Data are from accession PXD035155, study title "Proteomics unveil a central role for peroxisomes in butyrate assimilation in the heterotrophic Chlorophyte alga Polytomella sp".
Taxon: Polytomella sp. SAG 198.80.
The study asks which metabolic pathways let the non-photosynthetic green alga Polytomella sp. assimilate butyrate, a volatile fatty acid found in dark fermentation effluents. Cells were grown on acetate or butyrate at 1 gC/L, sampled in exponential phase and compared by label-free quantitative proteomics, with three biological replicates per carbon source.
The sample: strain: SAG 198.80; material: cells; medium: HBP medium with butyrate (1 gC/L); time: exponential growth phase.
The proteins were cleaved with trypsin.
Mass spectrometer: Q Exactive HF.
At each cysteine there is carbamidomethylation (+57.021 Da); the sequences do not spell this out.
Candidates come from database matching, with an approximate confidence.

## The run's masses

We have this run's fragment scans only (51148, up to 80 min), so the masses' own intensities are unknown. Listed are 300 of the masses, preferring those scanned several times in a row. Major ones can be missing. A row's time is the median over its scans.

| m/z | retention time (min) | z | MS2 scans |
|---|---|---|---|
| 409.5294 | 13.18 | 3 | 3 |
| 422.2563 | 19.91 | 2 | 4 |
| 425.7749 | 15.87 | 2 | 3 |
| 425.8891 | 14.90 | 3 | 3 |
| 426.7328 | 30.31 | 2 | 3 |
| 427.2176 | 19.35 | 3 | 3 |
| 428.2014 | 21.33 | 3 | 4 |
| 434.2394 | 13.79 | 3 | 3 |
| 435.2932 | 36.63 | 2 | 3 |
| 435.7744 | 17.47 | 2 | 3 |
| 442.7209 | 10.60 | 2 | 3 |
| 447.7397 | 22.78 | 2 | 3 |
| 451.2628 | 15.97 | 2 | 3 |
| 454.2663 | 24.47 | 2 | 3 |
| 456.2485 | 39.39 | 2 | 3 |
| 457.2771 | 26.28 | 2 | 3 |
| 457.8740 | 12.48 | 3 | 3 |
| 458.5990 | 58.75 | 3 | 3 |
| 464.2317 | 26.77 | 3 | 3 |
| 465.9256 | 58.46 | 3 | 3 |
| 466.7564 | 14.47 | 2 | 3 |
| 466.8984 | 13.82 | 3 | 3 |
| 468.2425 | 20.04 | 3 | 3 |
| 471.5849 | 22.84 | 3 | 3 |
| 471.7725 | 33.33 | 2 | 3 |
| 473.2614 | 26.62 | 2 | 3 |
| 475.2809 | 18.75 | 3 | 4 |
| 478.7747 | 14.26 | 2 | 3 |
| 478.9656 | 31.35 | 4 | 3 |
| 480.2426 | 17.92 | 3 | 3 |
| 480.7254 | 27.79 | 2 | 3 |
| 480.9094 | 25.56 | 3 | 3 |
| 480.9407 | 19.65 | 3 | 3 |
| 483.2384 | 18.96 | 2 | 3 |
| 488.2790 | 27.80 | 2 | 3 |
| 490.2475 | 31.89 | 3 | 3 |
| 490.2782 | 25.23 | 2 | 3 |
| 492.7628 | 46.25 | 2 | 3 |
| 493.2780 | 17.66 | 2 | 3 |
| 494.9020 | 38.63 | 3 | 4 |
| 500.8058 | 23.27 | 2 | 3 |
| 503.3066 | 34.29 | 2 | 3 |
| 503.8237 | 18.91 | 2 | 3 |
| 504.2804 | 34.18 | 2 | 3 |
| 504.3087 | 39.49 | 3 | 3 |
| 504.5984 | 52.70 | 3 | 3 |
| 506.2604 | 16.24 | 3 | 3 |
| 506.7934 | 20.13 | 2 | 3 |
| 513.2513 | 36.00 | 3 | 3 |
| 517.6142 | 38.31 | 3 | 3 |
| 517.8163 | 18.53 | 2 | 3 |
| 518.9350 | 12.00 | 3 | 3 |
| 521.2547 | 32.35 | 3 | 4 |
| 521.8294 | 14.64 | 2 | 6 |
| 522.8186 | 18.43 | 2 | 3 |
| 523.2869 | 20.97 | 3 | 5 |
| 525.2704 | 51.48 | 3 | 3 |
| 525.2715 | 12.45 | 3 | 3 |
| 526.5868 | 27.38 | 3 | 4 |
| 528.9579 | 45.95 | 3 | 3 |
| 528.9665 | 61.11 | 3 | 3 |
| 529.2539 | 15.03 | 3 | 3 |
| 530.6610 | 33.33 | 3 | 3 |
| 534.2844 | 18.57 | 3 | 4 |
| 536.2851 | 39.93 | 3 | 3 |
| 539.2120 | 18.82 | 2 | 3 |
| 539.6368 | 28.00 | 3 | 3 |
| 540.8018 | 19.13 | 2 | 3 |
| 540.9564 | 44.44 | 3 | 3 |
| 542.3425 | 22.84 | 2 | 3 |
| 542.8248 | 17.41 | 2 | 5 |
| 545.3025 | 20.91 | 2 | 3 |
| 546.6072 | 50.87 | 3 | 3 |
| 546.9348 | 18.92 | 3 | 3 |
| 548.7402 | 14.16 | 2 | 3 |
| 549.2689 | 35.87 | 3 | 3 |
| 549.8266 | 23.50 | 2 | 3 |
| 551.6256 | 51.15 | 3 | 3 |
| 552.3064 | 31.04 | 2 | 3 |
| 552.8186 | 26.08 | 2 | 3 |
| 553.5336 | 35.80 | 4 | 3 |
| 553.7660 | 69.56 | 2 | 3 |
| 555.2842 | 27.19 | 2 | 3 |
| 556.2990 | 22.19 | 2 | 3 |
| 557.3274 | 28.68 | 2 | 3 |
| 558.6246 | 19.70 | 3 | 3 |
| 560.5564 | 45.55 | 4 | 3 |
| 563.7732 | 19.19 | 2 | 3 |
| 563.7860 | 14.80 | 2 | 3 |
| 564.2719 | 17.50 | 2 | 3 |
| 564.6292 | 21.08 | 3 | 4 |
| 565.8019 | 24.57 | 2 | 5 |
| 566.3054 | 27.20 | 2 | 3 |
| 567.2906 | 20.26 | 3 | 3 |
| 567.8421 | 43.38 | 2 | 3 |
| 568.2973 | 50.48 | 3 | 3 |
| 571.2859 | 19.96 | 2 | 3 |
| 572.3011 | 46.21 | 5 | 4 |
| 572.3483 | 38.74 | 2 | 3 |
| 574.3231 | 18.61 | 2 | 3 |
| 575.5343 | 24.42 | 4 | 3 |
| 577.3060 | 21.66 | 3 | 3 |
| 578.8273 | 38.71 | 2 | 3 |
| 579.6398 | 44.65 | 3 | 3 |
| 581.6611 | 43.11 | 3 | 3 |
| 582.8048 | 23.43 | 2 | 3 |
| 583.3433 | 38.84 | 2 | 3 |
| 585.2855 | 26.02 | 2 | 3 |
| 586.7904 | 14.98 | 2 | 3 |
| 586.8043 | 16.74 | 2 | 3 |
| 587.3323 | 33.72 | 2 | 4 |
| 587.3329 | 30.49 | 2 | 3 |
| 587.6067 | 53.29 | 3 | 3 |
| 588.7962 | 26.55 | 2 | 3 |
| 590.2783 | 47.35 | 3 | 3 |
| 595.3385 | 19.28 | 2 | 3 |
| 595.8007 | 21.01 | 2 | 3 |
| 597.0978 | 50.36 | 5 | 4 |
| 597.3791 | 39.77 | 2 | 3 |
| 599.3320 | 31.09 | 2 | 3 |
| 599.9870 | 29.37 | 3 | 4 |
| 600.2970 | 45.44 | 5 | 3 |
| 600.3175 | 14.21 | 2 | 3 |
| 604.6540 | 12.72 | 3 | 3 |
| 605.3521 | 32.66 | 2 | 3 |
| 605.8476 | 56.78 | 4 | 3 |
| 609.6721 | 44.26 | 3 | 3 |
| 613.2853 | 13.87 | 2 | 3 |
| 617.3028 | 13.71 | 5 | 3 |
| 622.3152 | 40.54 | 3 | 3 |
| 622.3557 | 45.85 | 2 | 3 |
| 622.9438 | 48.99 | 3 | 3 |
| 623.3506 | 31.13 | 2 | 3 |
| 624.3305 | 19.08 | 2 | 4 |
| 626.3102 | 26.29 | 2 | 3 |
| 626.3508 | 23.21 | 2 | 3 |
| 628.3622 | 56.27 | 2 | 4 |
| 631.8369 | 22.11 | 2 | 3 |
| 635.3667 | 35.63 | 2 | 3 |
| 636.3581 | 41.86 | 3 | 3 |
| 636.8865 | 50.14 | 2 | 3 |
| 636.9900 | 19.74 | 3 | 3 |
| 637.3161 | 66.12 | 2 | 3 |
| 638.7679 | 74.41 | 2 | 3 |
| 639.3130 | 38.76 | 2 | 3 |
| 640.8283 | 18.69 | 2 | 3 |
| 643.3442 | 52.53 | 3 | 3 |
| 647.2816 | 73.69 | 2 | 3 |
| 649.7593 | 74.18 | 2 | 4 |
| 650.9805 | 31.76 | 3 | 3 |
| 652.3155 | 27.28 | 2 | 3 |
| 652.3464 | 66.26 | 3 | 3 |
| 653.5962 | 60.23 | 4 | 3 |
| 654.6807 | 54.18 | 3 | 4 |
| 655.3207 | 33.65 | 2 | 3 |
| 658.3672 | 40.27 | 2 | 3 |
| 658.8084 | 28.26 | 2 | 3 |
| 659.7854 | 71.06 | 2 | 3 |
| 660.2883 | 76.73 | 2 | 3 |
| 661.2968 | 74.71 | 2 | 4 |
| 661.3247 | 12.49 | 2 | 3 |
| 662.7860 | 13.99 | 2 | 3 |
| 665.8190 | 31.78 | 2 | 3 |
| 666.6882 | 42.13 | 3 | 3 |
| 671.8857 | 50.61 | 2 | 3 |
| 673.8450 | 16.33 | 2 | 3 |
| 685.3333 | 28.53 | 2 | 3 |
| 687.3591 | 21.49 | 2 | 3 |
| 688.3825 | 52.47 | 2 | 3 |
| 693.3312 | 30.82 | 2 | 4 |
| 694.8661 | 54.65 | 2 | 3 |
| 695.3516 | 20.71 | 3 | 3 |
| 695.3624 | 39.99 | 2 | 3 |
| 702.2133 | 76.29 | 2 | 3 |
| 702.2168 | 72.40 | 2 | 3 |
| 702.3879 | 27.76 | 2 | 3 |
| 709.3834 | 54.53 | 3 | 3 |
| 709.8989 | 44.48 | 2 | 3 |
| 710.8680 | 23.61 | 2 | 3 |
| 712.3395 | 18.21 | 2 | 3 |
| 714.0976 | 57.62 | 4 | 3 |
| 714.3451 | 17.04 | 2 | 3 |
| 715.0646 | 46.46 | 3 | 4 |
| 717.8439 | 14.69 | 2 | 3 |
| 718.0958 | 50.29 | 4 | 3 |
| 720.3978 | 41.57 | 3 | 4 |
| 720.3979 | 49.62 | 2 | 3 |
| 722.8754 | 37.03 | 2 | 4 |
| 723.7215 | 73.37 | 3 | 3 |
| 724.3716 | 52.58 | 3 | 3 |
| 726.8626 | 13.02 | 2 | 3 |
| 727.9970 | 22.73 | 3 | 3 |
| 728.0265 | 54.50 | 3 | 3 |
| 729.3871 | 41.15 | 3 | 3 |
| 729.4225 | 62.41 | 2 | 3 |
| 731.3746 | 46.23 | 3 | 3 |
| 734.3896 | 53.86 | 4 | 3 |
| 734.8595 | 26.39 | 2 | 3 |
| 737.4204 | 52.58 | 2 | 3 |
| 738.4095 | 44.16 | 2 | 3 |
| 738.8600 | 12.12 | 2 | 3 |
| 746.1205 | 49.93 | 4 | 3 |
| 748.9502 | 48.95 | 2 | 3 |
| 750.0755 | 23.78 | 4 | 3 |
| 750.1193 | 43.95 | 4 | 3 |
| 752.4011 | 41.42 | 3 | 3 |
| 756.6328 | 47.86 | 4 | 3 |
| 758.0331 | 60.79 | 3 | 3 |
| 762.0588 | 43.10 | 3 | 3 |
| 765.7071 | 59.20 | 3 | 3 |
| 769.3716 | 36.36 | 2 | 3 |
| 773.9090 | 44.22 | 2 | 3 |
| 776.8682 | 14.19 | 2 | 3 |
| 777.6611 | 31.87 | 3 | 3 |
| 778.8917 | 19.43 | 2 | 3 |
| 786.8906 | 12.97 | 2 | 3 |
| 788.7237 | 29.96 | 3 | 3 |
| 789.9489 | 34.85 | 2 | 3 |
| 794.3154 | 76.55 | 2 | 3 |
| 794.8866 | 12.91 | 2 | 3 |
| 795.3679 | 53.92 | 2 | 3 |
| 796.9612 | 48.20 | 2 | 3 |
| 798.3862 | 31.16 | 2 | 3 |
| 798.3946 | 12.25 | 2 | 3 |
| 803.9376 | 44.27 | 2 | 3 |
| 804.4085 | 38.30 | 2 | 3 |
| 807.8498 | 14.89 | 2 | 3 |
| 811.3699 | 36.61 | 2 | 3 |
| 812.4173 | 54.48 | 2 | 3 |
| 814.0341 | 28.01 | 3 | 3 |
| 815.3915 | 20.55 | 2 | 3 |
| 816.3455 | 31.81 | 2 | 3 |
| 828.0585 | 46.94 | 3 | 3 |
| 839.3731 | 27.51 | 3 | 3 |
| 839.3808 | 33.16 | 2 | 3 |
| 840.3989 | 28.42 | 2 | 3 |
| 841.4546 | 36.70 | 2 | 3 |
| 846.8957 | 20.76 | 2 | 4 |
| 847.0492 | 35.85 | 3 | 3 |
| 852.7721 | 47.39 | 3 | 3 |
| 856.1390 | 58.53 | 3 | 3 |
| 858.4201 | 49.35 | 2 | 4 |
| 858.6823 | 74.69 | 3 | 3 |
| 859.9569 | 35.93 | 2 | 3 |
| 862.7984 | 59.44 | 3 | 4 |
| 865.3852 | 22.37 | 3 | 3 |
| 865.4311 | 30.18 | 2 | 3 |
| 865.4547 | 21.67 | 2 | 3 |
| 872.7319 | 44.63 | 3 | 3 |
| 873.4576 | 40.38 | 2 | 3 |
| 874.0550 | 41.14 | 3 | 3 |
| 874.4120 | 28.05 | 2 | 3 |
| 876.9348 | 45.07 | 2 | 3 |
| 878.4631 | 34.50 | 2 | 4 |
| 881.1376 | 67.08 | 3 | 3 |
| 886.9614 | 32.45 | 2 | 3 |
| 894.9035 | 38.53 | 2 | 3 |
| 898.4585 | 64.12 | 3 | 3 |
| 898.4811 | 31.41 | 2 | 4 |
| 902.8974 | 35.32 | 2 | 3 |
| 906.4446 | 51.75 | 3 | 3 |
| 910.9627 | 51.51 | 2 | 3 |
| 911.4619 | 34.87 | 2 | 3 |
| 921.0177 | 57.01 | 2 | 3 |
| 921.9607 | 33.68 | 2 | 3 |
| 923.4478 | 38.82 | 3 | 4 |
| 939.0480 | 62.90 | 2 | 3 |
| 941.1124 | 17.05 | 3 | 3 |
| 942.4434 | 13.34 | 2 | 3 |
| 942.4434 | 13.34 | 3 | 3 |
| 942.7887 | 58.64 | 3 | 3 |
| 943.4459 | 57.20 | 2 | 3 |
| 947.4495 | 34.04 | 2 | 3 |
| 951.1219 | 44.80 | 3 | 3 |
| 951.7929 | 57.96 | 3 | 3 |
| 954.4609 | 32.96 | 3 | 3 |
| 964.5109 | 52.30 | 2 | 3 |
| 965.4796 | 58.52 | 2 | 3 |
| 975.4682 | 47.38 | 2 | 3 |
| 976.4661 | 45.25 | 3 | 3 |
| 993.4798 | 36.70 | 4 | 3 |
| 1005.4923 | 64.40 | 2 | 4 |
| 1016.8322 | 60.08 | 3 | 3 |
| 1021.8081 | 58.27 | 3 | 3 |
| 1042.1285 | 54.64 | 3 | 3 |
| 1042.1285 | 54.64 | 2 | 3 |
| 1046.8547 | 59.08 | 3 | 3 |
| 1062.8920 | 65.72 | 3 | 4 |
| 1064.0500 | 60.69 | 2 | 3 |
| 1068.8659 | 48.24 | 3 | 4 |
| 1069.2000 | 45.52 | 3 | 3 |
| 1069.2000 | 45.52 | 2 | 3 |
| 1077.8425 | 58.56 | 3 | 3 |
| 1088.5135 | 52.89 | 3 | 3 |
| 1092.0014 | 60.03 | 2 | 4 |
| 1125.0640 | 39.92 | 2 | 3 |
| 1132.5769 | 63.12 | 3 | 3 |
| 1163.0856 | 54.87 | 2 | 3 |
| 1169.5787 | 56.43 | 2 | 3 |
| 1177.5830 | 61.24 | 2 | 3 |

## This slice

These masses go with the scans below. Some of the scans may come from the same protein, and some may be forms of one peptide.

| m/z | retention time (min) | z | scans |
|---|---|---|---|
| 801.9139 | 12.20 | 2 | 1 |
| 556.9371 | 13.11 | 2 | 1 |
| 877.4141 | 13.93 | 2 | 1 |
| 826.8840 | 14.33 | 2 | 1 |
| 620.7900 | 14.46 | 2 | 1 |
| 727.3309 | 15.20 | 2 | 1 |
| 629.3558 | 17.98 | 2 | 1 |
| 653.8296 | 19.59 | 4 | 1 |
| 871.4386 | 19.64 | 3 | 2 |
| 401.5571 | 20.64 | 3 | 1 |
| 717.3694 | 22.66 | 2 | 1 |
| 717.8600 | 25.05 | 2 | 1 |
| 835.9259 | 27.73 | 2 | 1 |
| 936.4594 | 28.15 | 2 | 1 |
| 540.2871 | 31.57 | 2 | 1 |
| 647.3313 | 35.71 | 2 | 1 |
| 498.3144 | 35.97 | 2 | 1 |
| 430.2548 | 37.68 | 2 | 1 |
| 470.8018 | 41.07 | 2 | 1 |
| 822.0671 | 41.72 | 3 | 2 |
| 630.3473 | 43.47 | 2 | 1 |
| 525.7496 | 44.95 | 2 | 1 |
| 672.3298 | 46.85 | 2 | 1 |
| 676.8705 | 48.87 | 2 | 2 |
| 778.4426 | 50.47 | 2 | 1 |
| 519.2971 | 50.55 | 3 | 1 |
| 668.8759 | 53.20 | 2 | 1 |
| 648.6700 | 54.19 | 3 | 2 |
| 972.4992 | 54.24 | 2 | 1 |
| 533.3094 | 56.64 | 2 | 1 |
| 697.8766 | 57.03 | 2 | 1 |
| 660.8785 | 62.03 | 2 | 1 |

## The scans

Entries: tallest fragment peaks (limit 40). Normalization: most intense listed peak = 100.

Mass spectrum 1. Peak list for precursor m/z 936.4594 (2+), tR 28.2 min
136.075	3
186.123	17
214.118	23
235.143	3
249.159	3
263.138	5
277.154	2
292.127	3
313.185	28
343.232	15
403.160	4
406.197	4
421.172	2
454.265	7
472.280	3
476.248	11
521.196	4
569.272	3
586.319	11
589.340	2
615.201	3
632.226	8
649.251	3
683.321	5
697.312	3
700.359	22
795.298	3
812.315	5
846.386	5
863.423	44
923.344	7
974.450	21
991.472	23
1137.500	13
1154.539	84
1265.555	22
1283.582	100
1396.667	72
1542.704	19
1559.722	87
Peptide call: NVVYIEYQYNNEPVK, probability 99%
Fragment annotation: 136.075 = immonium Y, 186.123 = a(2), 214.118 = b(2), 235.143 = internal-VY-CO, 249.159 = internal-YI-CO, 263.138 = internal-VY, 277.154 = internal-YI, 292.127 = internal-YQ, 313.185 = b(3), 343.232 = y(3), 403.160 = internal-EYQ-H2O, 406.197 = internal-YIE, 421.172 = internal-EYQ, 454.265 = y(4)-H2O, 472.280 = y(4), 476.248 = b(4), 521.196 = internal-YNNE, 586.319 = y(5), 700.359 = y(6), 846.386 = y(7)-NH3, 863.423 = y(7), 974.450 = y(8)-NH3, 991.472 = y(8), 1154.539 = y(9), 1283.582 = y(10), 1396.667 = y(11), 1542.704 = y(12)-NH3, 1559.722 = y(12)

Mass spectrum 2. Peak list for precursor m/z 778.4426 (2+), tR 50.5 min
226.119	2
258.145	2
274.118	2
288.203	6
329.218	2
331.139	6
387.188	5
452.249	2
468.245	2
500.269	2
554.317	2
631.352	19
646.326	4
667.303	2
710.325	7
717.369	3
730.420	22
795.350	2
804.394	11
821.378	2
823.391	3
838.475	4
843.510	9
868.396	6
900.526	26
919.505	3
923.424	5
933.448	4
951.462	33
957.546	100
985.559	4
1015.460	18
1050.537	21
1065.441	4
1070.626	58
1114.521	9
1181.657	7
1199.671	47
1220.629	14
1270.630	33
Peptide call: VSGLELGGLVGSLAAGR, probability 90%
Fragment annotation: 226.119 = b(3)-H2O, 258.145 = internal-SGL, 387.188 = internal-SGLE, 468.245 = b(5)-H2O, 631.352 = y(7), 730.420 = y(8), 843.510 = y(9), 900.526 = y(10), 957.546 = y(11), 1070.626 = y(12), 1181.657 = y(13)-H2O, 1199.671 = y(13)

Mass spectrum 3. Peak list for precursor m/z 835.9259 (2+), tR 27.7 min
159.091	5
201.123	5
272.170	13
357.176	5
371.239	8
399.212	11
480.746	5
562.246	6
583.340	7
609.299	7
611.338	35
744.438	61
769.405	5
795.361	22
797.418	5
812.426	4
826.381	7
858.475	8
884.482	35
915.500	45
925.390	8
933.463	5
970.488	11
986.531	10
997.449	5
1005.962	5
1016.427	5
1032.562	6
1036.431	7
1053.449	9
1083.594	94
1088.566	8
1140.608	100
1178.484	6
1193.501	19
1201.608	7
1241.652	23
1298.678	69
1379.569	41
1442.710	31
Peptide call: DIGSGTGPAGNPYLVPR, probability 99%
Fragment annotation: 201.123 = a(2), 272.170 = y(2), 371.239 = y(3), 744.438 = y(6), 769.405 = y(16)-H2O²⁺, 795.361 = b(10)-H2O, 858.475 = y(7), 915.500 = y(8), 986.531 = y(9), 1083.594 = y(10), 1140.608 = y(11), 1241.652 = y(12), 1298.678 = y(13), 1442.710 = y(15)

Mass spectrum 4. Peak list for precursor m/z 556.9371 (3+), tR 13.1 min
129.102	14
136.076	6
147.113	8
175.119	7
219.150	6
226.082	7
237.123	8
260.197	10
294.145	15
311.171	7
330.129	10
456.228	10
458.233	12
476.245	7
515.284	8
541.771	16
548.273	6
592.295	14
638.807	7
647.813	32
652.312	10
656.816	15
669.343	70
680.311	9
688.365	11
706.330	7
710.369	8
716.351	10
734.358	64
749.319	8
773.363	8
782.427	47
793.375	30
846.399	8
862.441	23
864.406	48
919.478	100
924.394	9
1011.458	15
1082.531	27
Peptide call: ENIETYGKSEEELK, probability 99%
Fragment annotation: 129.102 = y(1)-H2O, 136.076 = immonium Y, 147.113 = y(1), 226.082 = b(2)-H2O, 260.197 = y(2), 541.771 = y(9)²⁺, 592.295 = y(10)²⁺, 647.813 = y(11)-H2O²⁺, 656.816 = y(11)²⁺, 716.351 = y(6)-H2O, 734.358 = y(6), 862.441 = y(7), 919.478 = y(8), 1082.531 = y(9)

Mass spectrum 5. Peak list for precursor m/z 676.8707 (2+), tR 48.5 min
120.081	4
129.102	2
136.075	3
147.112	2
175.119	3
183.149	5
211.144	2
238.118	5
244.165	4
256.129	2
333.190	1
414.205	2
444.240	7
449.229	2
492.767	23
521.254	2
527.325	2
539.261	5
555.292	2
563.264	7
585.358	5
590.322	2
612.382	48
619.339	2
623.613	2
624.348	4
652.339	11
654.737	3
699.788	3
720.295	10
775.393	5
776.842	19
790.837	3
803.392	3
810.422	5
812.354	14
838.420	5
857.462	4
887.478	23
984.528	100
Peptide call: ASPLPPASWLWK, probability 75%
Fragment annotation: 129.102 = y(1)-H2O, 147.112 = y(1), 183.149 = internal-PL-CO, 211.144 = internal-PL, 238.118 = b(3)-H2O, 256.129 = b(3), 333.190 = y(2), 444.240 = y(7)²⁺, 492.767 = y(8)²⁺, 539.261 = internal-PPASW, 555.292 = internal-PASWL, 652.339 = internal-PPASWL, 887.478 = y(7), 984.528 = y(8)

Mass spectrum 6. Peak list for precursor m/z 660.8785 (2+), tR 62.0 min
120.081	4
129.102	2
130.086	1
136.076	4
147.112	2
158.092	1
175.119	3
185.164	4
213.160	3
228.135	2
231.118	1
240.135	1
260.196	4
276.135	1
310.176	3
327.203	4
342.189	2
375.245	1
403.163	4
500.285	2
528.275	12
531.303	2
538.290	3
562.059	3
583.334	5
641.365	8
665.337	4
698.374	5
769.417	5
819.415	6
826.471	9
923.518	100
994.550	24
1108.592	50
Peptide call: VLNAPMLFFLR, probability 99%
Fragment annotation: 120.081 = immonium F, 158.092 = y(1)-NH3, 175.119 = y(1), 185.164 = a(2), 213.160 = b(2), 228.135 = internal-LN, 310.176 = b(3)-NH3, 327.203 = b(3), 826.471 = y(6), 923.518 = y(7), 994.550 = y(8), 1108.592 = y(9)

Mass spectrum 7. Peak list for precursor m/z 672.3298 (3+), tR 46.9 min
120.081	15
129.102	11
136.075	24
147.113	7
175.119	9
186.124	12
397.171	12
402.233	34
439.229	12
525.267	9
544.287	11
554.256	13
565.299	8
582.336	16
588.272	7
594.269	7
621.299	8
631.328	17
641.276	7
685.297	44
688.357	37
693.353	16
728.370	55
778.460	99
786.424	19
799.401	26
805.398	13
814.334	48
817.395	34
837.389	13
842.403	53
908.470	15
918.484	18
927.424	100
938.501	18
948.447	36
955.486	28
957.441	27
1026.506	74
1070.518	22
Peptide call: EYAIENGPIVLEMDTYR as its M+2 isotope, probability 80%; alternatively EYAIEN[Deamidated]GPIVLEMDTYR as its M+1 isotope, probability 5%
Deamidation and a 13C precursor both add about 1 Da.
Fragment annotation under the best match: 136.075 = immonium Y, 175.119 = y(1), 439.229 = y(3), 554.256 = y(4), 588.272 = b(5)-H2O, 685.297 = y(5), 814.334 = y(6), 927.424 = y(7)

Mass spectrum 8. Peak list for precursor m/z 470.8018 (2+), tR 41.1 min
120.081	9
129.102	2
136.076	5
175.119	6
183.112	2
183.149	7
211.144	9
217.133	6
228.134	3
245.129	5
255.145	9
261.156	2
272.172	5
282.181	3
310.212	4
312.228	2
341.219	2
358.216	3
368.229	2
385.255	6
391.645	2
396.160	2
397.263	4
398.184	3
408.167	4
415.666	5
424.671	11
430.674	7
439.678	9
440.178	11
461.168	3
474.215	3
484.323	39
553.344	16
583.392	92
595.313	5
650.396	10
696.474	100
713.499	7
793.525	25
Peptide call: FPLVVLPR, probability 99%
Fragment annotation: 120.081 = immonium F, 175.119 = y(1), 183.149 = internal-PL-CO, 211.144 = internal-PL, 217.133 = a(2), 245.129 = b(2), 255.145 = y(2)-NH3, 272.172 = y(2), 310.212 = internal-PLV, 312.228 = internal-LVV, 358.216 = b(3), 368.229 = y(3)-NH3, 385.255 = y(3), 397.263 = y(7)²⁺, 484.323 = y(4), 583.392 = y(5), 696.474 = y(6), 793.525 = y(7)

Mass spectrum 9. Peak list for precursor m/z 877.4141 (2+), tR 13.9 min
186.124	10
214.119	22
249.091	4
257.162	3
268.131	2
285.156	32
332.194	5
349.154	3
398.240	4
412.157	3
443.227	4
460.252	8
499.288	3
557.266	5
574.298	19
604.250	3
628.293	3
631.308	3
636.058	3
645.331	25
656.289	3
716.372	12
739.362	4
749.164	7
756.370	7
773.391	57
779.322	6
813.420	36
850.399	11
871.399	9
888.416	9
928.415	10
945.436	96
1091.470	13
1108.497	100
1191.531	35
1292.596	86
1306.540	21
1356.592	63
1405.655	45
Peptide call: NVAITM[Oxidation]YGDGAANQGQK, probability 99%
Fragment annotation: 186.124 = a(2), 214.119 = b(2), 249.091 = internal-TM[Oxidation], 257.162 = a(3), 268.131 = b(3)-NH3, 285.156 = b(3), 332.194 = y(3), 398.240 = b(4), 412.157 = internal-TM[Oxidation]Y, 443.227 = y(4)-NH3, 460.252 = y(4), 499.288 = b(5), 557.266 = y(5)-NH3, 574.298 = y(5), 645.331 = y(6), 716.372 = y(7), 756.370 = y(8)-NH3, 773.391 = y(8), 871.399 = y(9)-NH3, 888.416 = y(9), 928.415 = y(10)-NH3, 945.436 = y(10), 1108.497 = y(11), 1292.596 = y(13)-CH4SO, 1356.592 = y(13)

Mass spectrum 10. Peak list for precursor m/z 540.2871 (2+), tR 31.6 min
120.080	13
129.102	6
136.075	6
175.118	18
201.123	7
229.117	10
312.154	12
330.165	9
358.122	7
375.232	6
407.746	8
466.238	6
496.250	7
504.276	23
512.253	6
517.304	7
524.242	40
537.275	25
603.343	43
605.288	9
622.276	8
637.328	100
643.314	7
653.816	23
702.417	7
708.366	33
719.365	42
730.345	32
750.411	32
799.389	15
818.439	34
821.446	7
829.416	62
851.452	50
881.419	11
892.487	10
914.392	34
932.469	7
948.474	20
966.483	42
Peptide call: LDTIIFSDR, probability 99%
Fragment annotation: 120.080 = immonium F, 175.118 = y(1), 201.123 = a(2), 229.117 = b(2), 312.154 = b(3)-H2O, 330.165 = b(3), 524.242 = y(4), 637.328 = y(5), 750.411 = y(6), 851.452 = y(7), 948.474 = y(8)-H2O, 966.483 = y(8)
Apparently also in the isolation window: HAGSIAFDDVVEISR [z=3] - 375.232 = y(3), 466.238 = b(5), 504.276 = y(4), 537.275 = b(6), 603.343 = y(5), 914.392 = b(9), 932.469 = y(8)

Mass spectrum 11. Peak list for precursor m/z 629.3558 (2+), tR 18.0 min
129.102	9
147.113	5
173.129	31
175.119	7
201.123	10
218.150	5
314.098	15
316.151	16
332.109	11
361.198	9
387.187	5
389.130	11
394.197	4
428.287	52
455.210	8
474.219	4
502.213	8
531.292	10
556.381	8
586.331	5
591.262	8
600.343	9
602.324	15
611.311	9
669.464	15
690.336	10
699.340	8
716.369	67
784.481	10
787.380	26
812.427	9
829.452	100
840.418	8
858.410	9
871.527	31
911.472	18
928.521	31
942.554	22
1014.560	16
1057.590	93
Peptide call: SIDASDLKPLAK, probability 99%
Fragment annotation: 129.102 = y(1)-H2O, 147.113 = y(1), 173.129 = a(2), 201.123 = b(2), 218.150 = y(2), 316.151 = b(3), 387.187 = b(4), 389.130 = internal-DASD, 428.287 = y(4), 474.219 = b(5), 556.381 = y(5), 669.464 = y(6), 871.527 = y(8), 942.554 = y(9), 1057.590 = y(10)

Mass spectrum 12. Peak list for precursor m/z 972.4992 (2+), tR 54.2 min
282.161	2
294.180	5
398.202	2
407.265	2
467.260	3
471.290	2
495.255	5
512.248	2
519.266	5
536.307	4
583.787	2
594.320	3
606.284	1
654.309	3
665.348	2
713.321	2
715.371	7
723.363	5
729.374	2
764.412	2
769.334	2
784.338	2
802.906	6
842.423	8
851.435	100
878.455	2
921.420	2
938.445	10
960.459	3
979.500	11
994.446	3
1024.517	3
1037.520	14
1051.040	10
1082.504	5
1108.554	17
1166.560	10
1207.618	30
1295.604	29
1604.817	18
Peptide call: IEPPSNVVETNVEELFK, probability 99%
Fragment annotation: 294.180 = y(2), 398.202 = internal-PSNV, 407.265 = y(3), 495.255 = internal-PPSNV, 536.307 = y(4), 594.320 = internal-PPSNVV, 665.348 = y(5), 764.412 = y(6), 802.906 = y(14)²⁺, 842.423 = y(15)-H2O²⁺, 851.435 = y(15)²⁺, 878.455 = y(7), 979.500 = y(8), 1108.554 = y(9), 1207.618 = y(10), 1604.817 = y(14)

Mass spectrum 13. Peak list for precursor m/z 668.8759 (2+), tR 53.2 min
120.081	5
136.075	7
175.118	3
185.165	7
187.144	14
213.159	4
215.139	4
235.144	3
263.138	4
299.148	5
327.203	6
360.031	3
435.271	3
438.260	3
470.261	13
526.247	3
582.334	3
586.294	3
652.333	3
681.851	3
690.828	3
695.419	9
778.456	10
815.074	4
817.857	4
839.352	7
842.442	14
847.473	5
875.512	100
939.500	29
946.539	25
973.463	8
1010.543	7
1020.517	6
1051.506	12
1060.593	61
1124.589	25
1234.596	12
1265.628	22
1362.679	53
Relative to scan 6, this peptide measures about 15.99 Da heavier. The peaks in common include that scan's b(2), b(3) and y(1). Moved by the same mass: that scan's y(7) to 939.500, y(8) to 1010.543, y(9) to 1124.589.
Peptide call: VLNAPM[Oxidation]LFFLR, probability 99%
Fragment annotation: 120.081 = immonium F, 175.118 = y(1), 185.165 = a(2), 213.159 = b(2), 327.203 = b(3), 435.271 = y(3), 438.260 = y(7)-CH4SO²⁺, 470.261 = y(7)²⁺, 582.334 = y(4), 695.419 = y(5), 778.456 = y(6)-CH4SO, 875.512 = y(7)-CH4SO, 939.500 = y(7), 1010.543 = y(8), 1060.593 = y(9)-CH4SO, 1124.589 = y(9)

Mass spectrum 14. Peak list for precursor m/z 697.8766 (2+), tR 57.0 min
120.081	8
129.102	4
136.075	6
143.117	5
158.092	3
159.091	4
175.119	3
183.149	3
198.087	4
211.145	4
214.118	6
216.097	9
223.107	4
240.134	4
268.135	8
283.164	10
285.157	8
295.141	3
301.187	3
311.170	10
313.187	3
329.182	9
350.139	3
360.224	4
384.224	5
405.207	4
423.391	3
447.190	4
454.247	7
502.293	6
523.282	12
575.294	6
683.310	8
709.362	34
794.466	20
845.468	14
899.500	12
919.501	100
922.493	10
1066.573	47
Peptide call: NTLFPIWGFATK, probability 90%
Fragment annotation: 120.081 = immonium F, 129.102 = y(1)-H2O, 159.091 = immonium W, 183.149 = internal-PI-CO, 198.087 = b(2)-H2O, 211.145 = internal-PI, 216.097 = b(2), 301.187 = a(3), 311.170 = b(3)-H2O, 329.182 = b(3), 454.247 = internal-PIWG, 523.282 = y(5), 709.362 = y(6), 919.501 = y(8), 1066.573 = y(9)

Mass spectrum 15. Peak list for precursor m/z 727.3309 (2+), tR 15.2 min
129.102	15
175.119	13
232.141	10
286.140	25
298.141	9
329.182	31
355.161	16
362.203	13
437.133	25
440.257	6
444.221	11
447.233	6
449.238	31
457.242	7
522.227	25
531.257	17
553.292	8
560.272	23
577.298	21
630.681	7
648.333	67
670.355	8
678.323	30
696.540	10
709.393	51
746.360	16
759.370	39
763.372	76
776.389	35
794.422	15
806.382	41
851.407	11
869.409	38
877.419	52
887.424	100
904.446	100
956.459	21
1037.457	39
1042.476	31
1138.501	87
Peptide call: ESVTCAQFSPDGR, probability 90%
Fragment annotation: 175.119 = y(1), 232.141 = y(2), 298.141 = b(3)-H2O, 444.221 = y(4), 531.257 = y(5), 678.323 = y(6), 806.382 = y(7), 877.419 = y(8), 1037.457 = y(9), 1138.501 = y(10)

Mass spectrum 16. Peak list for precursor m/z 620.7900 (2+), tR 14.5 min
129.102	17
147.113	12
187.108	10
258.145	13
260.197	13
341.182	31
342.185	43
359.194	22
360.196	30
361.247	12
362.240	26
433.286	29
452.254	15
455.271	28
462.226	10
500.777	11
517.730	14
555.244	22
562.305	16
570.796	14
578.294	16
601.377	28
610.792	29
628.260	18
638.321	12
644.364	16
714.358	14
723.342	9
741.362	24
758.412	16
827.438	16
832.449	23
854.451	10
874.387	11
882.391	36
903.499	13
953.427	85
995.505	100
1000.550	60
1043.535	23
Peptide call: SSIADEEFSQK, probability 90%
Fragment annotation: 129.102 = y(1)-H2O, 147.113 = y(1), 258.145 = y(2)-NH3, 341.182 = b(4)-H2O, 359.194 = b(4), 638.321 = y(5), 882.391 = y(7), 953.427 = y(8)

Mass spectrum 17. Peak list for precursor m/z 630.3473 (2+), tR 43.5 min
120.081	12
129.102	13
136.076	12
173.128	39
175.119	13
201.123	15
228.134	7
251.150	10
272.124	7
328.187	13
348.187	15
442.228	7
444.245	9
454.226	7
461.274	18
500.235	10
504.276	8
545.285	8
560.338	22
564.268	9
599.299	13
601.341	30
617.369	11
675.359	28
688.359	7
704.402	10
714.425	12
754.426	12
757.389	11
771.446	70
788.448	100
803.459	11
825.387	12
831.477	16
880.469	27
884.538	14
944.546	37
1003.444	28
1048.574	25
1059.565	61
Peptide call: SLDGVLDVLNSK, probability 99%
Fragment annotation: 129.102 = y(1)-H2O, 173.128 = a(2), 201.123 = b(2), 228.134 = internal-LN, 272.124 = internal-DGV, 328.187 = internal-VLD, 348.187 = y(3), 442.228 = internal-DVLN, 444.245 = y(4)-NH3, 454.226 = b(5)-H2O, 461.274 = y(4), 560.338 = y(5), 675.359 = y(6), 788.448 = y(7), 944.546 = y(9), 1059.565 = y(10)

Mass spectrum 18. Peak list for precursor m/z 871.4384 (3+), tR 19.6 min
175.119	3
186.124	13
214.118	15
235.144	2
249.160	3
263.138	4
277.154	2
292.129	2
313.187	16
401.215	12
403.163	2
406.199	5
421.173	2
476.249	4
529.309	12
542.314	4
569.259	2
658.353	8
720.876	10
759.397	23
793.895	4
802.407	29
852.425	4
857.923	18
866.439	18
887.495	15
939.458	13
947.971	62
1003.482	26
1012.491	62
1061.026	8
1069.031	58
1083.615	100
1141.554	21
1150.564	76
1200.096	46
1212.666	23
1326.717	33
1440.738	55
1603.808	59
Compared with scan 1, the neutral mass is about 740.39 Da heavier. Recurring here: that scan's b(2), b(3) and b(4). Moved by the same mass: scan 1's y(3) to 1083.615 (y(9) here), y(4) to 1212.666 (y(10) here), y(6) to 1440.738 (y(12) here), y(7) to 1603.808 (y(13) here).
Peptide call: NVVYIEYQYNNEPVKTEKPER, probability 99%
Fragment annotation: 175.119 = y(1), 186.124 = a(2), 214.118 = b(2), 235.144 = internal-VY-CO, 249.160 = internal-YI-CO, 263.138 = internal-VY, 277.154 = internal-YI, 292.129 = internal-YQ, 313.187 = b(3), 401.215 = y(3), 403.163 = internal-EYQ-H2O, 406.199 = internal-YIE, 421.173 = internal-EYQ, 476.249 = b(4), 529.309 = y(4), 542.314 = y(9)²⁺, 569.259 = internal-YIEY, 658.353 = y(5), 720.876 = y(12)²⁺, 759.397 = y(6), 793.895 = y(13)-NH3²⁺, 802.407 = y(13)²⁺, 857.923 = y(14)-NH3²⁺, 866.439 = y(14)²⁺, 887.495 = y(7), 939.458 = y(15)-NH3²⁺, 947.971 = y(15)²⁺, 1003.482 = y(16)-H2O²⁺, 1012.491 = y(16)²⁺, 1069.031 = y(17)²⁺, 1083.615 = y(9), 1141.554 = y(18)-H2O²⁺, 1150.564 = y(18)²⁺, 1200.096 = y(19)²⁺, 1212.666 = y(10), 1440.738 = y(12), 1603.808 = y(13)

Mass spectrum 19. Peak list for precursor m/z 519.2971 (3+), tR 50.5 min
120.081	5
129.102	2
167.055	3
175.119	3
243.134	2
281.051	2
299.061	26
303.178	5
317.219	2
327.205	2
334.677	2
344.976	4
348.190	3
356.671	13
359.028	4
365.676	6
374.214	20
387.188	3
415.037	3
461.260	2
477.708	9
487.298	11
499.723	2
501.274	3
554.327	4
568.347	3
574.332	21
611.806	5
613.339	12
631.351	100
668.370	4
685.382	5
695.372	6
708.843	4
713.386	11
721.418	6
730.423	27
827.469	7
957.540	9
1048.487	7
The same neutral mass as scan 2, at another charge and at about the same time. Recurring here: scan 2's y(7), y(8) and y(11).
Peptide call: VSGLELGGLVGSLAAGR, probability 99%
Fragment annotation: 175.119 = y(1), 243.134 = internal-LE, 303.178 = y(3), 327.205 = internal-GGLV, 374.214 = y(4), 387.188 = internal-SGLE, 487.298 = y(5), 574.332 = y(6), 613.339 = y(7)-H2O, 631.351 = y(7), 685.382 = y(15)²⁺, 695.372 = b(8)-H2O, 713.386 = b(8), 730.423 = y(8), 957.540 = y(11)

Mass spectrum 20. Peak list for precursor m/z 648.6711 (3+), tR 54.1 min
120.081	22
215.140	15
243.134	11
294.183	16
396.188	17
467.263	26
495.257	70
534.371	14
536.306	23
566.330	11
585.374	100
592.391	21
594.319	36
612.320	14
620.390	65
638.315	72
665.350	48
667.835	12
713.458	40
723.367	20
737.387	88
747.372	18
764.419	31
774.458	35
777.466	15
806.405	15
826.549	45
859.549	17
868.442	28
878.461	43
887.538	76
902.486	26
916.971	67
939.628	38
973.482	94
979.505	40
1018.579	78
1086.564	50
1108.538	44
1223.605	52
Same neutral mass as scan 12, at another charge and at about the same time. Shared peaks include scan 12's y(2), y(4), y(5), y(6), y(7), y(8) and y(9).
Peptide call: IEPPSNVVETNVEELFK, probability 99%
Fragment annotation: 120.081 = immonium F, 215.140 = a(2), 243.134 = b(2), 294.183 = y(2), 396.188 = internal-PPSN, 495.257 = internal-PPSNV, 536.306 = y(4), 638.315 = b(6), 665.350 = y(5), 737.387 = b(7), 764.419 = y(6), 878.461 = y(7), 979.505 = y(8), 1108.538 = y(9)

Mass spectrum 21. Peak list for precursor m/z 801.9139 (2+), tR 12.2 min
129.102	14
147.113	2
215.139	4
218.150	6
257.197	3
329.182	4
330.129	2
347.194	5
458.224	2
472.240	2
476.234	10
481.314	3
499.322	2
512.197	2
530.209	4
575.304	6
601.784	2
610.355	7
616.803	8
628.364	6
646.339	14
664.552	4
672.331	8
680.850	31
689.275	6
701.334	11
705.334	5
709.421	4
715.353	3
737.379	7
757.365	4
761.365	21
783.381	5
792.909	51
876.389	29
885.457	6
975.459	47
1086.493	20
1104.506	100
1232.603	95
Peptide call: EIKKEVDDAVEEAK, probability 99%
Fragment annotation: 129.102 = y(1)-H2O, 147.113 = y(1), 215.139 = a(2), 218.150 = y(2), 257.197 = internal-KK, 329.182 = y(3)-H2O, 330.129 = internal-VDD, 347.194 = y(3), 458.224 = y(4)-H2O, 472.240 = internal-KEVD, 476.234 = y(4), 481.314 = b(4)-H2O, 499.322 = b(4), 575.304 = y(5), 610.355 = b(5)-H2O, 616.803 = y(11)²⁺, 628.364 = b(5), 646.339 = y(6), 672.331 = y(12)-NH3²⁺, 680.850 = y(12)²⁺, 709.421 = b(6)-H2O, 761.365 = y(7), 792.909 = precursor-H2O²⁺, 876.389 = y(8), 975.459 = y(9), 1086.493 = y(10)-H2O, 1104.506 = y(10), 1232.603 = y(11)

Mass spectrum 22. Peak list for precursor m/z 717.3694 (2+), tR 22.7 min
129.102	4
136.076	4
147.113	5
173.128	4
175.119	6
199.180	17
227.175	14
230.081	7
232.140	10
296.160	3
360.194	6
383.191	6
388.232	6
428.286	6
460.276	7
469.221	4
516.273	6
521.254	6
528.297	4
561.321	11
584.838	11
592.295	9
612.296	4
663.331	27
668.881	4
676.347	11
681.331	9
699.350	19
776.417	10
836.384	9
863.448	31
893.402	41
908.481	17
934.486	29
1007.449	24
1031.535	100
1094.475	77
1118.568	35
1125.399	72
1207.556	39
Peptide call: LLLSNGCDTAEIK, probability 99%
Fragment annotation: 129.102 = y(1)-H2O, 147.113 = y(1), 199.180 = a(2), 227.175 = b(2), 460.276 = y(4), 561.321 = y(5), 676.347 = y(6), 836.384 = y(7), 893.402 = y(8), 1007.449 = y(9), 1094.475 = y(10), 1207.556 = y(11)
Apparently also in the isolation window: EALSPASIAASEASK [z=2] - 521.254 = y(5), 592.295 = y(6), 663.331 = y(7), 776.417 = y(8), 863.448 = y(9), 934.486 = y(10), 1031.535 = y(11), 1118.568 = y(12)

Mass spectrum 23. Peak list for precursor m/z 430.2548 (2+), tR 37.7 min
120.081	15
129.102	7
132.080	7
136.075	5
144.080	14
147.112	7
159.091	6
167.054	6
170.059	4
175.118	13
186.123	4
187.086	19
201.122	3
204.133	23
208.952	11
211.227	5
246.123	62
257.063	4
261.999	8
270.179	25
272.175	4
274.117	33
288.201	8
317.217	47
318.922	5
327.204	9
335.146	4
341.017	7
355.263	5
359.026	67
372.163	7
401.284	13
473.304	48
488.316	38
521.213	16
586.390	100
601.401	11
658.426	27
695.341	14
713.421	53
Peptide call: SWLGVLGK, probability 99%
Fragment annotation: 129.102 = y(1)-H2O, 147.112 = y(1), 159.091 = immonium W, 186.123 = y(2)-H2O, 204.133 = y(2), 246.123 = a(2), 270.179 = internal-LGV, 274.117 = b(2), 317.217 = y(3), 473.304 = y(5), 586.390 = y(6)

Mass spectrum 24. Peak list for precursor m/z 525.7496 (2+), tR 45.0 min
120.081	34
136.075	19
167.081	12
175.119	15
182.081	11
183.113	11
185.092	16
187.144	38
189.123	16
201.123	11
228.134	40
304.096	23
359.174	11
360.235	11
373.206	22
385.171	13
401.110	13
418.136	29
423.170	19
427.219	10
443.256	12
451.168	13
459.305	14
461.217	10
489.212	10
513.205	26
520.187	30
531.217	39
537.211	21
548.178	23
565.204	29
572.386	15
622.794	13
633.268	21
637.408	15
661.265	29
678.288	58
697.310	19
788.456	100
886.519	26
Peptide call: INMGDFPSLG, probability 99%
Fragment annotation: 120.081 = immonium F, 189.123 = y(2), 228.134 = b(2), 304.096 = internal-MGD, 359.174 = b(3), 373.206 = y(4), 418.136 = internal-NMGD, 513.205 = b(5)-H2O, 531.217 = b(5), 661.265 = b(6)-NH3, 678.288 = b(6)

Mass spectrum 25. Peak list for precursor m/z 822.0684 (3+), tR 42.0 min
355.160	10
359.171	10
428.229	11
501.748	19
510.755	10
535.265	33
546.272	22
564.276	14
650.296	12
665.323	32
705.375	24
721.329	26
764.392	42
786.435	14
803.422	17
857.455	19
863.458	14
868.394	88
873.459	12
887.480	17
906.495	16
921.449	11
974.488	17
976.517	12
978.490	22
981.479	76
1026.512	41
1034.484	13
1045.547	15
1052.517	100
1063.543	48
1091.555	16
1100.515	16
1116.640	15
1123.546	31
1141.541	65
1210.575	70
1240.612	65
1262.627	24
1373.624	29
Peptide call: unassigned

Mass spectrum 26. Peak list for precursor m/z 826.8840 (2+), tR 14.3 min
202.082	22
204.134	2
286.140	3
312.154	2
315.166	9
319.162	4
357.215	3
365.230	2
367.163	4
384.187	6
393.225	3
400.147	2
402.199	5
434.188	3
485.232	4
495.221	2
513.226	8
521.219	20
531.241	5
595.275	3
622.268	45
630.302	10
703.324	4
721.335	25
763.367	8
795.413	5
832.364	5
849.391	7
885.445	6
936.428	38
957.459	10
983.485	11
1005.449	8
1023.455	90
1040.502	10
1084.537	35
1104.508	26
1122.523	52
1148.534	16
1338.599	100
Peptide call: SNISEVSSQVTSDDGK, probability 99%
Fragment annotation: 202.082 = b(2), 204.134 = y(2), 315.166 = b(3), 319.162 = y(3), 384.187 = b(4)-H2O, 402.199 = b(4), 434.188 = y(4), 513.226 = b(5)-H2O, 521.219 = y(5), 531.241 = b(5), 622.268 = y(6), 630.302 = b(6), 703.324 = y(7)-H2O, 721.335 = y(7), 832.364 = y(8)-NH3, 849.391 = y(8), 936.428 = y(9), 1005.449 = y(10)-H2O, 1023.455 = y(10), 1104.508 = y(11)-H2O, 1122.523 = y(11), 1338.599 = y(13)

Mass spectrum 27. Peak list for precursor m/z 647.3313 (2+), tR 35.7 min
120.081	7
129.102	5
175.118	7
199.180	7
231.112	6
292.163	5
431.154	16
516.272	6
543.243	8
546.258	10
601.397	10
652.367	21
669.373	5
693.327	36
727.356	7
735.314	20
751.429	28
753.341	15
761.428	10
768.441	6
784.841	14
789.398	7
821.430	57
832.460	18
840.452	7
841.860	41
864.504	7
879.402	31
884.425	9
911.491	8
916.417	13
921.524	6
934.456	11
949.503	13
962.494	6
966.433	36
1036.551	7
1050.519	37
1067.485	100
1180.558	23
Peptide call: ILTSWFNGAER, probability 99%
Fragment annotation: 120.081 = immonium F, 175.118 = y(1), 199.180 = a(2), 546.258 = y(5), 693.327 = y(6), 879.402 = y(7), 966.433 = y(8), 1067.485 = y(9), 1180.558 = y(10)

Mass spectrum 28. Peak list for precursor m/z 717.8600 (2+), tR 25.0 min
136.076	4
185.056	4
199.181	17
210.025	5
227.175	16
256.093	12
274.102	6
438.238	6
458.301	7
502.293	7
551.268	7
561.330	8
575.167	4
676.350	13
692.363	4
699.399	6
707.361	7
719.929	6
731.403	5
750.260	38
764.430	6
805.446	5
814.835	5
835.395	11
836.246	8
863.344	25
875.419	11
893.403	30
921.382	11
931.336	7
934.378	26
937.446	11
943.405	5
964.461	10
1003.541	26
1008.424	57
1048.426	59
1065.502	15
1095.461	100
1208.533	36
Compared with scan 22, the neutral mass is about 0.98 Da heavier. Shared peaks include that scan's b(2), y(6) and y(8). Shifted by that mass: scan 22's y(9) to 1008.424, y(10) to 1095.461.
Peptide call: LLLSN[Deamidated]GCDTAEIK, probability 99%
Fragment annotation: 199.181 = a(2), 227.175 = b(2), 676.350 = y(6), 893.403 = y(8), 1008.424 = y(9), 1095.461 = y(10)

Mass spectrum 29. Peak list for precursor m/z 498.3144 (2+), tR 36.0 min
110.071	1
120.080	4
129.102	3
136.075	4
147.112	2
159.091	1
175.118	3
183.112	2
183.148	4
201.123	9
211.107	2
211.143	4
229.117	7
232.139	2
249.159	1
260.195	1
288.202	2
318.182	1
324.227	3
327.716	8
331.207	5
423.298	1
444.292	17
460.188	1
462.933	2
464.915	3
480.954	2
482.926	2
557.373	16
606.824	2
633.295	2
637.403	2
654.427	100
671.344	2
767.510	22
Peptide call: EVLPLIVGR, probability 99%
Fragment annotation: 175.118 = y(1), 183.148 = internal-LP-CO, 201.123 = a(2), 211.107 = b(2)-H2O, 211.143 = internal-LP, 229.117 = b(2), 232.139 = y(2), 324.227 = internal-LPL, 327.716 = y(6)²⁺, 331.207 = y(3), 423.298 = internal-VLPL, 444.292 = y(4), 557.373 = y(5), 637.403 = y(6)-NH3, 654.427 = y(6), 767.510 = y(7)

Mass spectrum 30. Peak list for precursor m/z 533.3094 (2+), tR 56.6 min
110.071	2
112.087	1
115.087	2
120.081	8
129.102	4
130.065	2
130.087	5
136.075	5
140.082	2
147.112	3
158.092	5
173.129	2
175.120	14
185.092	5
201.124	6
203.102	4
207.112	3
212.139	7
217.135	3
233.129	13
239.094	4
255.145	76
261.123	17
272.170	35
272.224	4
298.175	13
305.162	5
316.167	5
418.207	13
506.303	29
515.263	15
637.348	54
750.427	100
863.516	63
Peptide call: TTLLMALFR, probability 99%
Fragment annotation: 112.087 = immonium R-NH3, 120.081 = immonium F, 158.092 = y(1)-NH3, 175.120 = y(1), 185.092 = b(2)-H2O, 203.102 = b(2), 298.175 = b(3)-H2O, 305.162 = y(2)-NH3, 316.167 = internal-LMA, 506.303 = y(4), 637.348 = y(5), 750.427 = y(6), 863.516 = y(7)

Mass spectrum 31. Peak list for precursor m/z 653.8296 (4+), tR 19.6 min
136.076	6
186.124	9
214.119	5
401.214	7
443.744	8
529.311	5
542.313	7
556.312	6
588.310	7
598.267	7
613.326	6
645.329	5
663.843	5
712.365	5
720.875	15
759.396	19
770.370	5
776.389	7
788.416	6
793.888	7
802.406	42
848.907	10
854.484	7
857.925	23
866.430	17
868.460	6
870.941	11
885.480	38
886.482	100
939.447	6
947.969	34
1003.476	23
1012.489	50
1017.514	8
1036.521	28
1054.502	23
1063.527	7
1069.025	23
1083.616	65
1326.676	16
Same neutral mass as scan 18, in a different charge state and at about the same time. Shared peaks include that scan's y(9), y(9)²⁺, y(12)²⁺, y(13)²⁺, y(14)²⁺, y(15)²⁺, y(16)²⁺ and y(17)²⁺.
Peptide call: NVVYIEYQYNNEPVKTEKPER, probability 99%
Fragment annotation: 136.076 = immonium Y, 186.124 = a(2), 214.119 = b(2), 401.214 = y(3), 529.311 = y(4), 542.313 = y(9)²⁺, 663.843 = y(11)²⁺, 712.365 = y(12)-NH3²⁺, 720.875 = y(12)²⁺, 759.396 = y(6), 793.888 = y(13)-NH3²⁺, 802.406 = y(13)²⁺, 857.925 = y(14)-NH3²⁺, 866.430 = y(14)²⁺, 939.447 = y(15)-NH3²⁺, 947.969 = y(15)²⁺, 1003.476 = y(16)-H2O²⁺, 1012.489 = y(16)²⁺, 1069.025 = y(17)²⁺, 1083.616 = y(9)

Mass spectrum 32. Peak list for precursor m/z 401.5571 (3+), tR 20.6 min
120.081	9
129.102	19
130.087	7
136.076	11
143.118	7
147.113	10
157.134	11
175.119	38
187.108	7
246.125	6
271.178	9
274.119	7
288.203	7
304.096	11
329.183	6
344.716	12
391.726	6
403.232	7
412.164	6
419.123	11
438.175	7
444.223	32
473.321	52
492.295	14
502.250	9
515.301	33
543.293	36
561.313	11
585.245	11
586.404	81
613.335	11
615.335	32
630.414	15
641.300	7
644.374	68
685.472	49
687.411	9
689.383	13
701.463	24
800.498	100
Peptide call: VDGMDVLAVKR, probability 99%
Fragment annotation: 175.119 = y(1), 187.108 = a(2), 304.096 = internal-DGM, 419.123 = internal-DGMD, 473.321 = y(4), 543.293 = y(10)-H2O²⁺, 586.404 = y(5), 685.472 = y(6), 800.498 = y(7)

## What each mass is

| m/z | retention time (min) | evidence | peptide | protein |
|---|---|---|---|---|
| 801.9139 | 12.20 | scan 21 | EIKKEVDDAVEEAK | Pyruvate dehydrogenase E1 component subunit alpha (A0A7S0UY10) |
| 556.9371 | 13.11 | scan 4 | ENIETYGKSEEELK | Large ribosomal subunit protein bL9c (A0A7S0V342) |
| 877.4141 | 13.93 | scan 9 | NVAITM[Oxidation]YGDGAANQGQK | Pyruvate dehydrogenase E1 component subunit alpha (A0A7S0UY10) |
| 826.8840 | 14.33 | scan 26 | SNISEVSSQVTSDDGK | Large ribosomal subunit protein bL9c (A0A7S0V342) |
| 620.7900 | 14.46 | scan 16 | SSIADEEFSQK | Aldehyde dehydrogenase domain-containing protein (A0A7S0VM25) |
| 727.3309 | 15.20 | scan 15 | ESVTCAQFSPDGR | Anaphase-promoting complex subunit 4 WD40 domain-containing protein (A0A7S0V747) |
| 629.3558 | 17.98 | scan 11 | SIDASDLKPLAK | Hyaluronan/mRNA-binding protein domain-containing protein (A0A7S0YTW5) |
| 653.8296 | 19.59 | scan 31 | NVVYIEYQYNNEPVKTEKPER | Hyaluronan/mRNA-binding protein domain-containing protein (A0A7S0YTW5) |
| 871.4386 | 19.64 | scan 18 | NVVYIEYQYNNEPVKTEKPER | Hyaluronan/mRNA-binding protein domain-containing protein (A0A7S0YTW5) |
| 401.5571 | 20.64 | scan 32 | VDGMDVLAVKR | Pyruvate dehydrogenase E1 component subunit alpha (A0A7S0UY10) |
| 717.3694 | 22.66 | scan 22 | LLLSNGCDTAEIK | Pyruvate dehydrogenase E1 component subunit alpha (A0A7S0UY10) |
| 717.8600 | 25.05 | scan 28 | LLLSN[Deamidated]GCDTAEIK | Pyruvate dehydrogenase E1 component subunit alpha (A0A7S0UY10) |
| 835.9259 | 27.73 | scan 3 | DIGSGTGPAGNPYLVPR | Aldehyde dehydrogenase domain-containing protein (A0A7S0VM25) |
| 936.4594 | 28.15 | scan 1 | NVVYIEYQYNNEPVK | Hyaluronan/mRNA-binding protein domain-containing protein (A0A7S0YTW5) |
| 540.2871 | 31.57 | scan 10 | LDTIIFSDR | ABC transporter (A0A7S0VC09) |
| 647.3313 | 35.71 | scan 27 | ILTSWFNGAER | Major facilitator superfamily (MFS) profile domain-containing protein (A0A7S0V090) |
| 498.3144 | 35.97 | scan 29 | EVLPLIVGR | Uncharacterized protein (A0A7S0VJD0) |
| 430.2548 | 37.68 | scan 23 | SWLGVLGK | Uncharacterized protein (A0A7S0VJD0) |
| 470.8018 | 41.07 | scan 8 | FPLVVLPR | ABC transporter (A0A7S0VC09) |
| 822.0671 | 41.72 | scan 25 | unlabelled | - |
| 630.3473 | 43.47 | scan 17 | SLDGVLDVLNSK | Anaphase-promoting complex subunit 4 WD40 domain-containing protein (A0A7S0V747) |
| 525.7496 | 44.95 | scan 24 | INMGDFPSLG | Hyaluronan/mRNA-binding protein domain-containing protein (A0A7S0YTW5) |
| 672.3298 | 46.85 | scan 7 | EYAIENGPIVLEMDTYR as its M+2 isotope (uncertain) | Pyruvate dehydrogenase E1 component subunit alpha (A0A7S0UY10) |
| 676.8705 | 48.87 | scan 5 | ASPLPPASWLWK (uncertain) | Pyruvate dehydrogenase E1 component subunit alpha (A0A7S0UY10), if the peptide is right |
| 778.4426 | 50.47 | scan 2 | VSGLELGGLVGSLAAGR | Major facilitator superfamily (MFS) profile domain-containing protein (A0A7S0V090) |
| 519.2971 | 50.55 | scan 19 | VSGLELGGLVGSLAAGR | Major facilitator superfamily (MFS) profile domain-containing protein (A0A7S0V090) |
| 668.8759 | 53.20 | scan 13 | VLNAPM[Oxidation]LFFLR | ABC transporter (A0A7S0VC09) |
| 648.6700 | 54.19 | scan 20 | IEPPSNVVETNVEELFK | Pyruvate dehydrogenase E1 component subunit alpha (A0A7S0UY10) |
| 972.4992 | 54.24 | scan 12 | IEPPSNVVETNVEELFK | Pyruvate dehydrogenase E1 component subunit alpha (A0A7S0UY10) |
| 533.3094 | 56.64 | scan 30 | TTLLMALFR | ABC transporter (A0A7S0VC09) |
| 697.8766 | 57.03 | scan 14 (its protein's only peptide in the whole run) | NTLFPIWGFATK | Dynein axonemal intermediate chain 4 (A0A7S0ULV6) (rests on one peptide) |
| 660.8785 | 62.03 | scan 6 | VLNAPMLFFLR | ABC transporter (A0A7S0VC09) |

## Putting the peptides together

- Scans 1, 11, 18, 24 and 31: 4 peptides of Hyaluronan/mRNA-binding protein domain-containing protein (PPAR00522_LOCUS22062, A0A7S0YTW5, Polytomella parva). These scans cover residues 59-70, 100-120 and 142-151 of its 151 residues.
- Scans 2, 19 and 27: 2 peptides of Major facilitator superfamily (MFS) profile domain-containing protein (PPAR00522_LOCUS10507, A0A7S0V090, Polytomella parva). These scans cover residues 270-280 and 433-449 of its 598 residues.
- Scans 3 and 16: 2 peptides of Aldehyde dehydrogenase domain-containing protein (PPAR00522_LOCUS22303, A0A7S0VM25, Polytomella parva). These scans cover residues 6-16 and 590-606 of its 659 residues.
- Scans 4 and 26: 2 peptides of Large ribosomal subunit protein bL9c (PPAR00522_LOCUS12098, A0A7S0V342, Polytomella parva). These scans cover residues 68-83 and 126-139 of its 262 residues.
- Scans 6, 8, 10, 13 and 30: 4 peptides of ABC transporter (PPAR00522_LOCUS18046, A0A7S0VC09, Polytomella parva). These scans cover residues 374-381, 874-884, 1185-1193 and 1339-1347 of its 1402 residues.
- Scans 7, 9, 12, 20, 21, 22, 28 and 32: 6 peptides of Pyruvate dehydrogenase E1 component subunit alpha (PPAR00522_LOCUS11481, A0A7S0UY10, Polytomella parva). These scans cover residues 49-65, 192-208, 258-268, 275-291, 326-338 and 343-356 of its 398 residues. Scan 5 may belong here too.
- Scans 15 and 17: 2 peptides of Anaphase-promoting complex subunit 4 WD40 domain-containing protein (PPAR00522_LOCUS13987, A0A7S0V747, Polytomella parva). These scans cover residues 93-105 and 719-730 of its 881 residues.
- Scans 23 and 29: 2 peptides of Uncharacterized protein (PPAR00522_LOCUS19097, A0A7S0VJD0, Polytomella parva). These scans cover residues 116-123 and 256-264 of its 475 residues.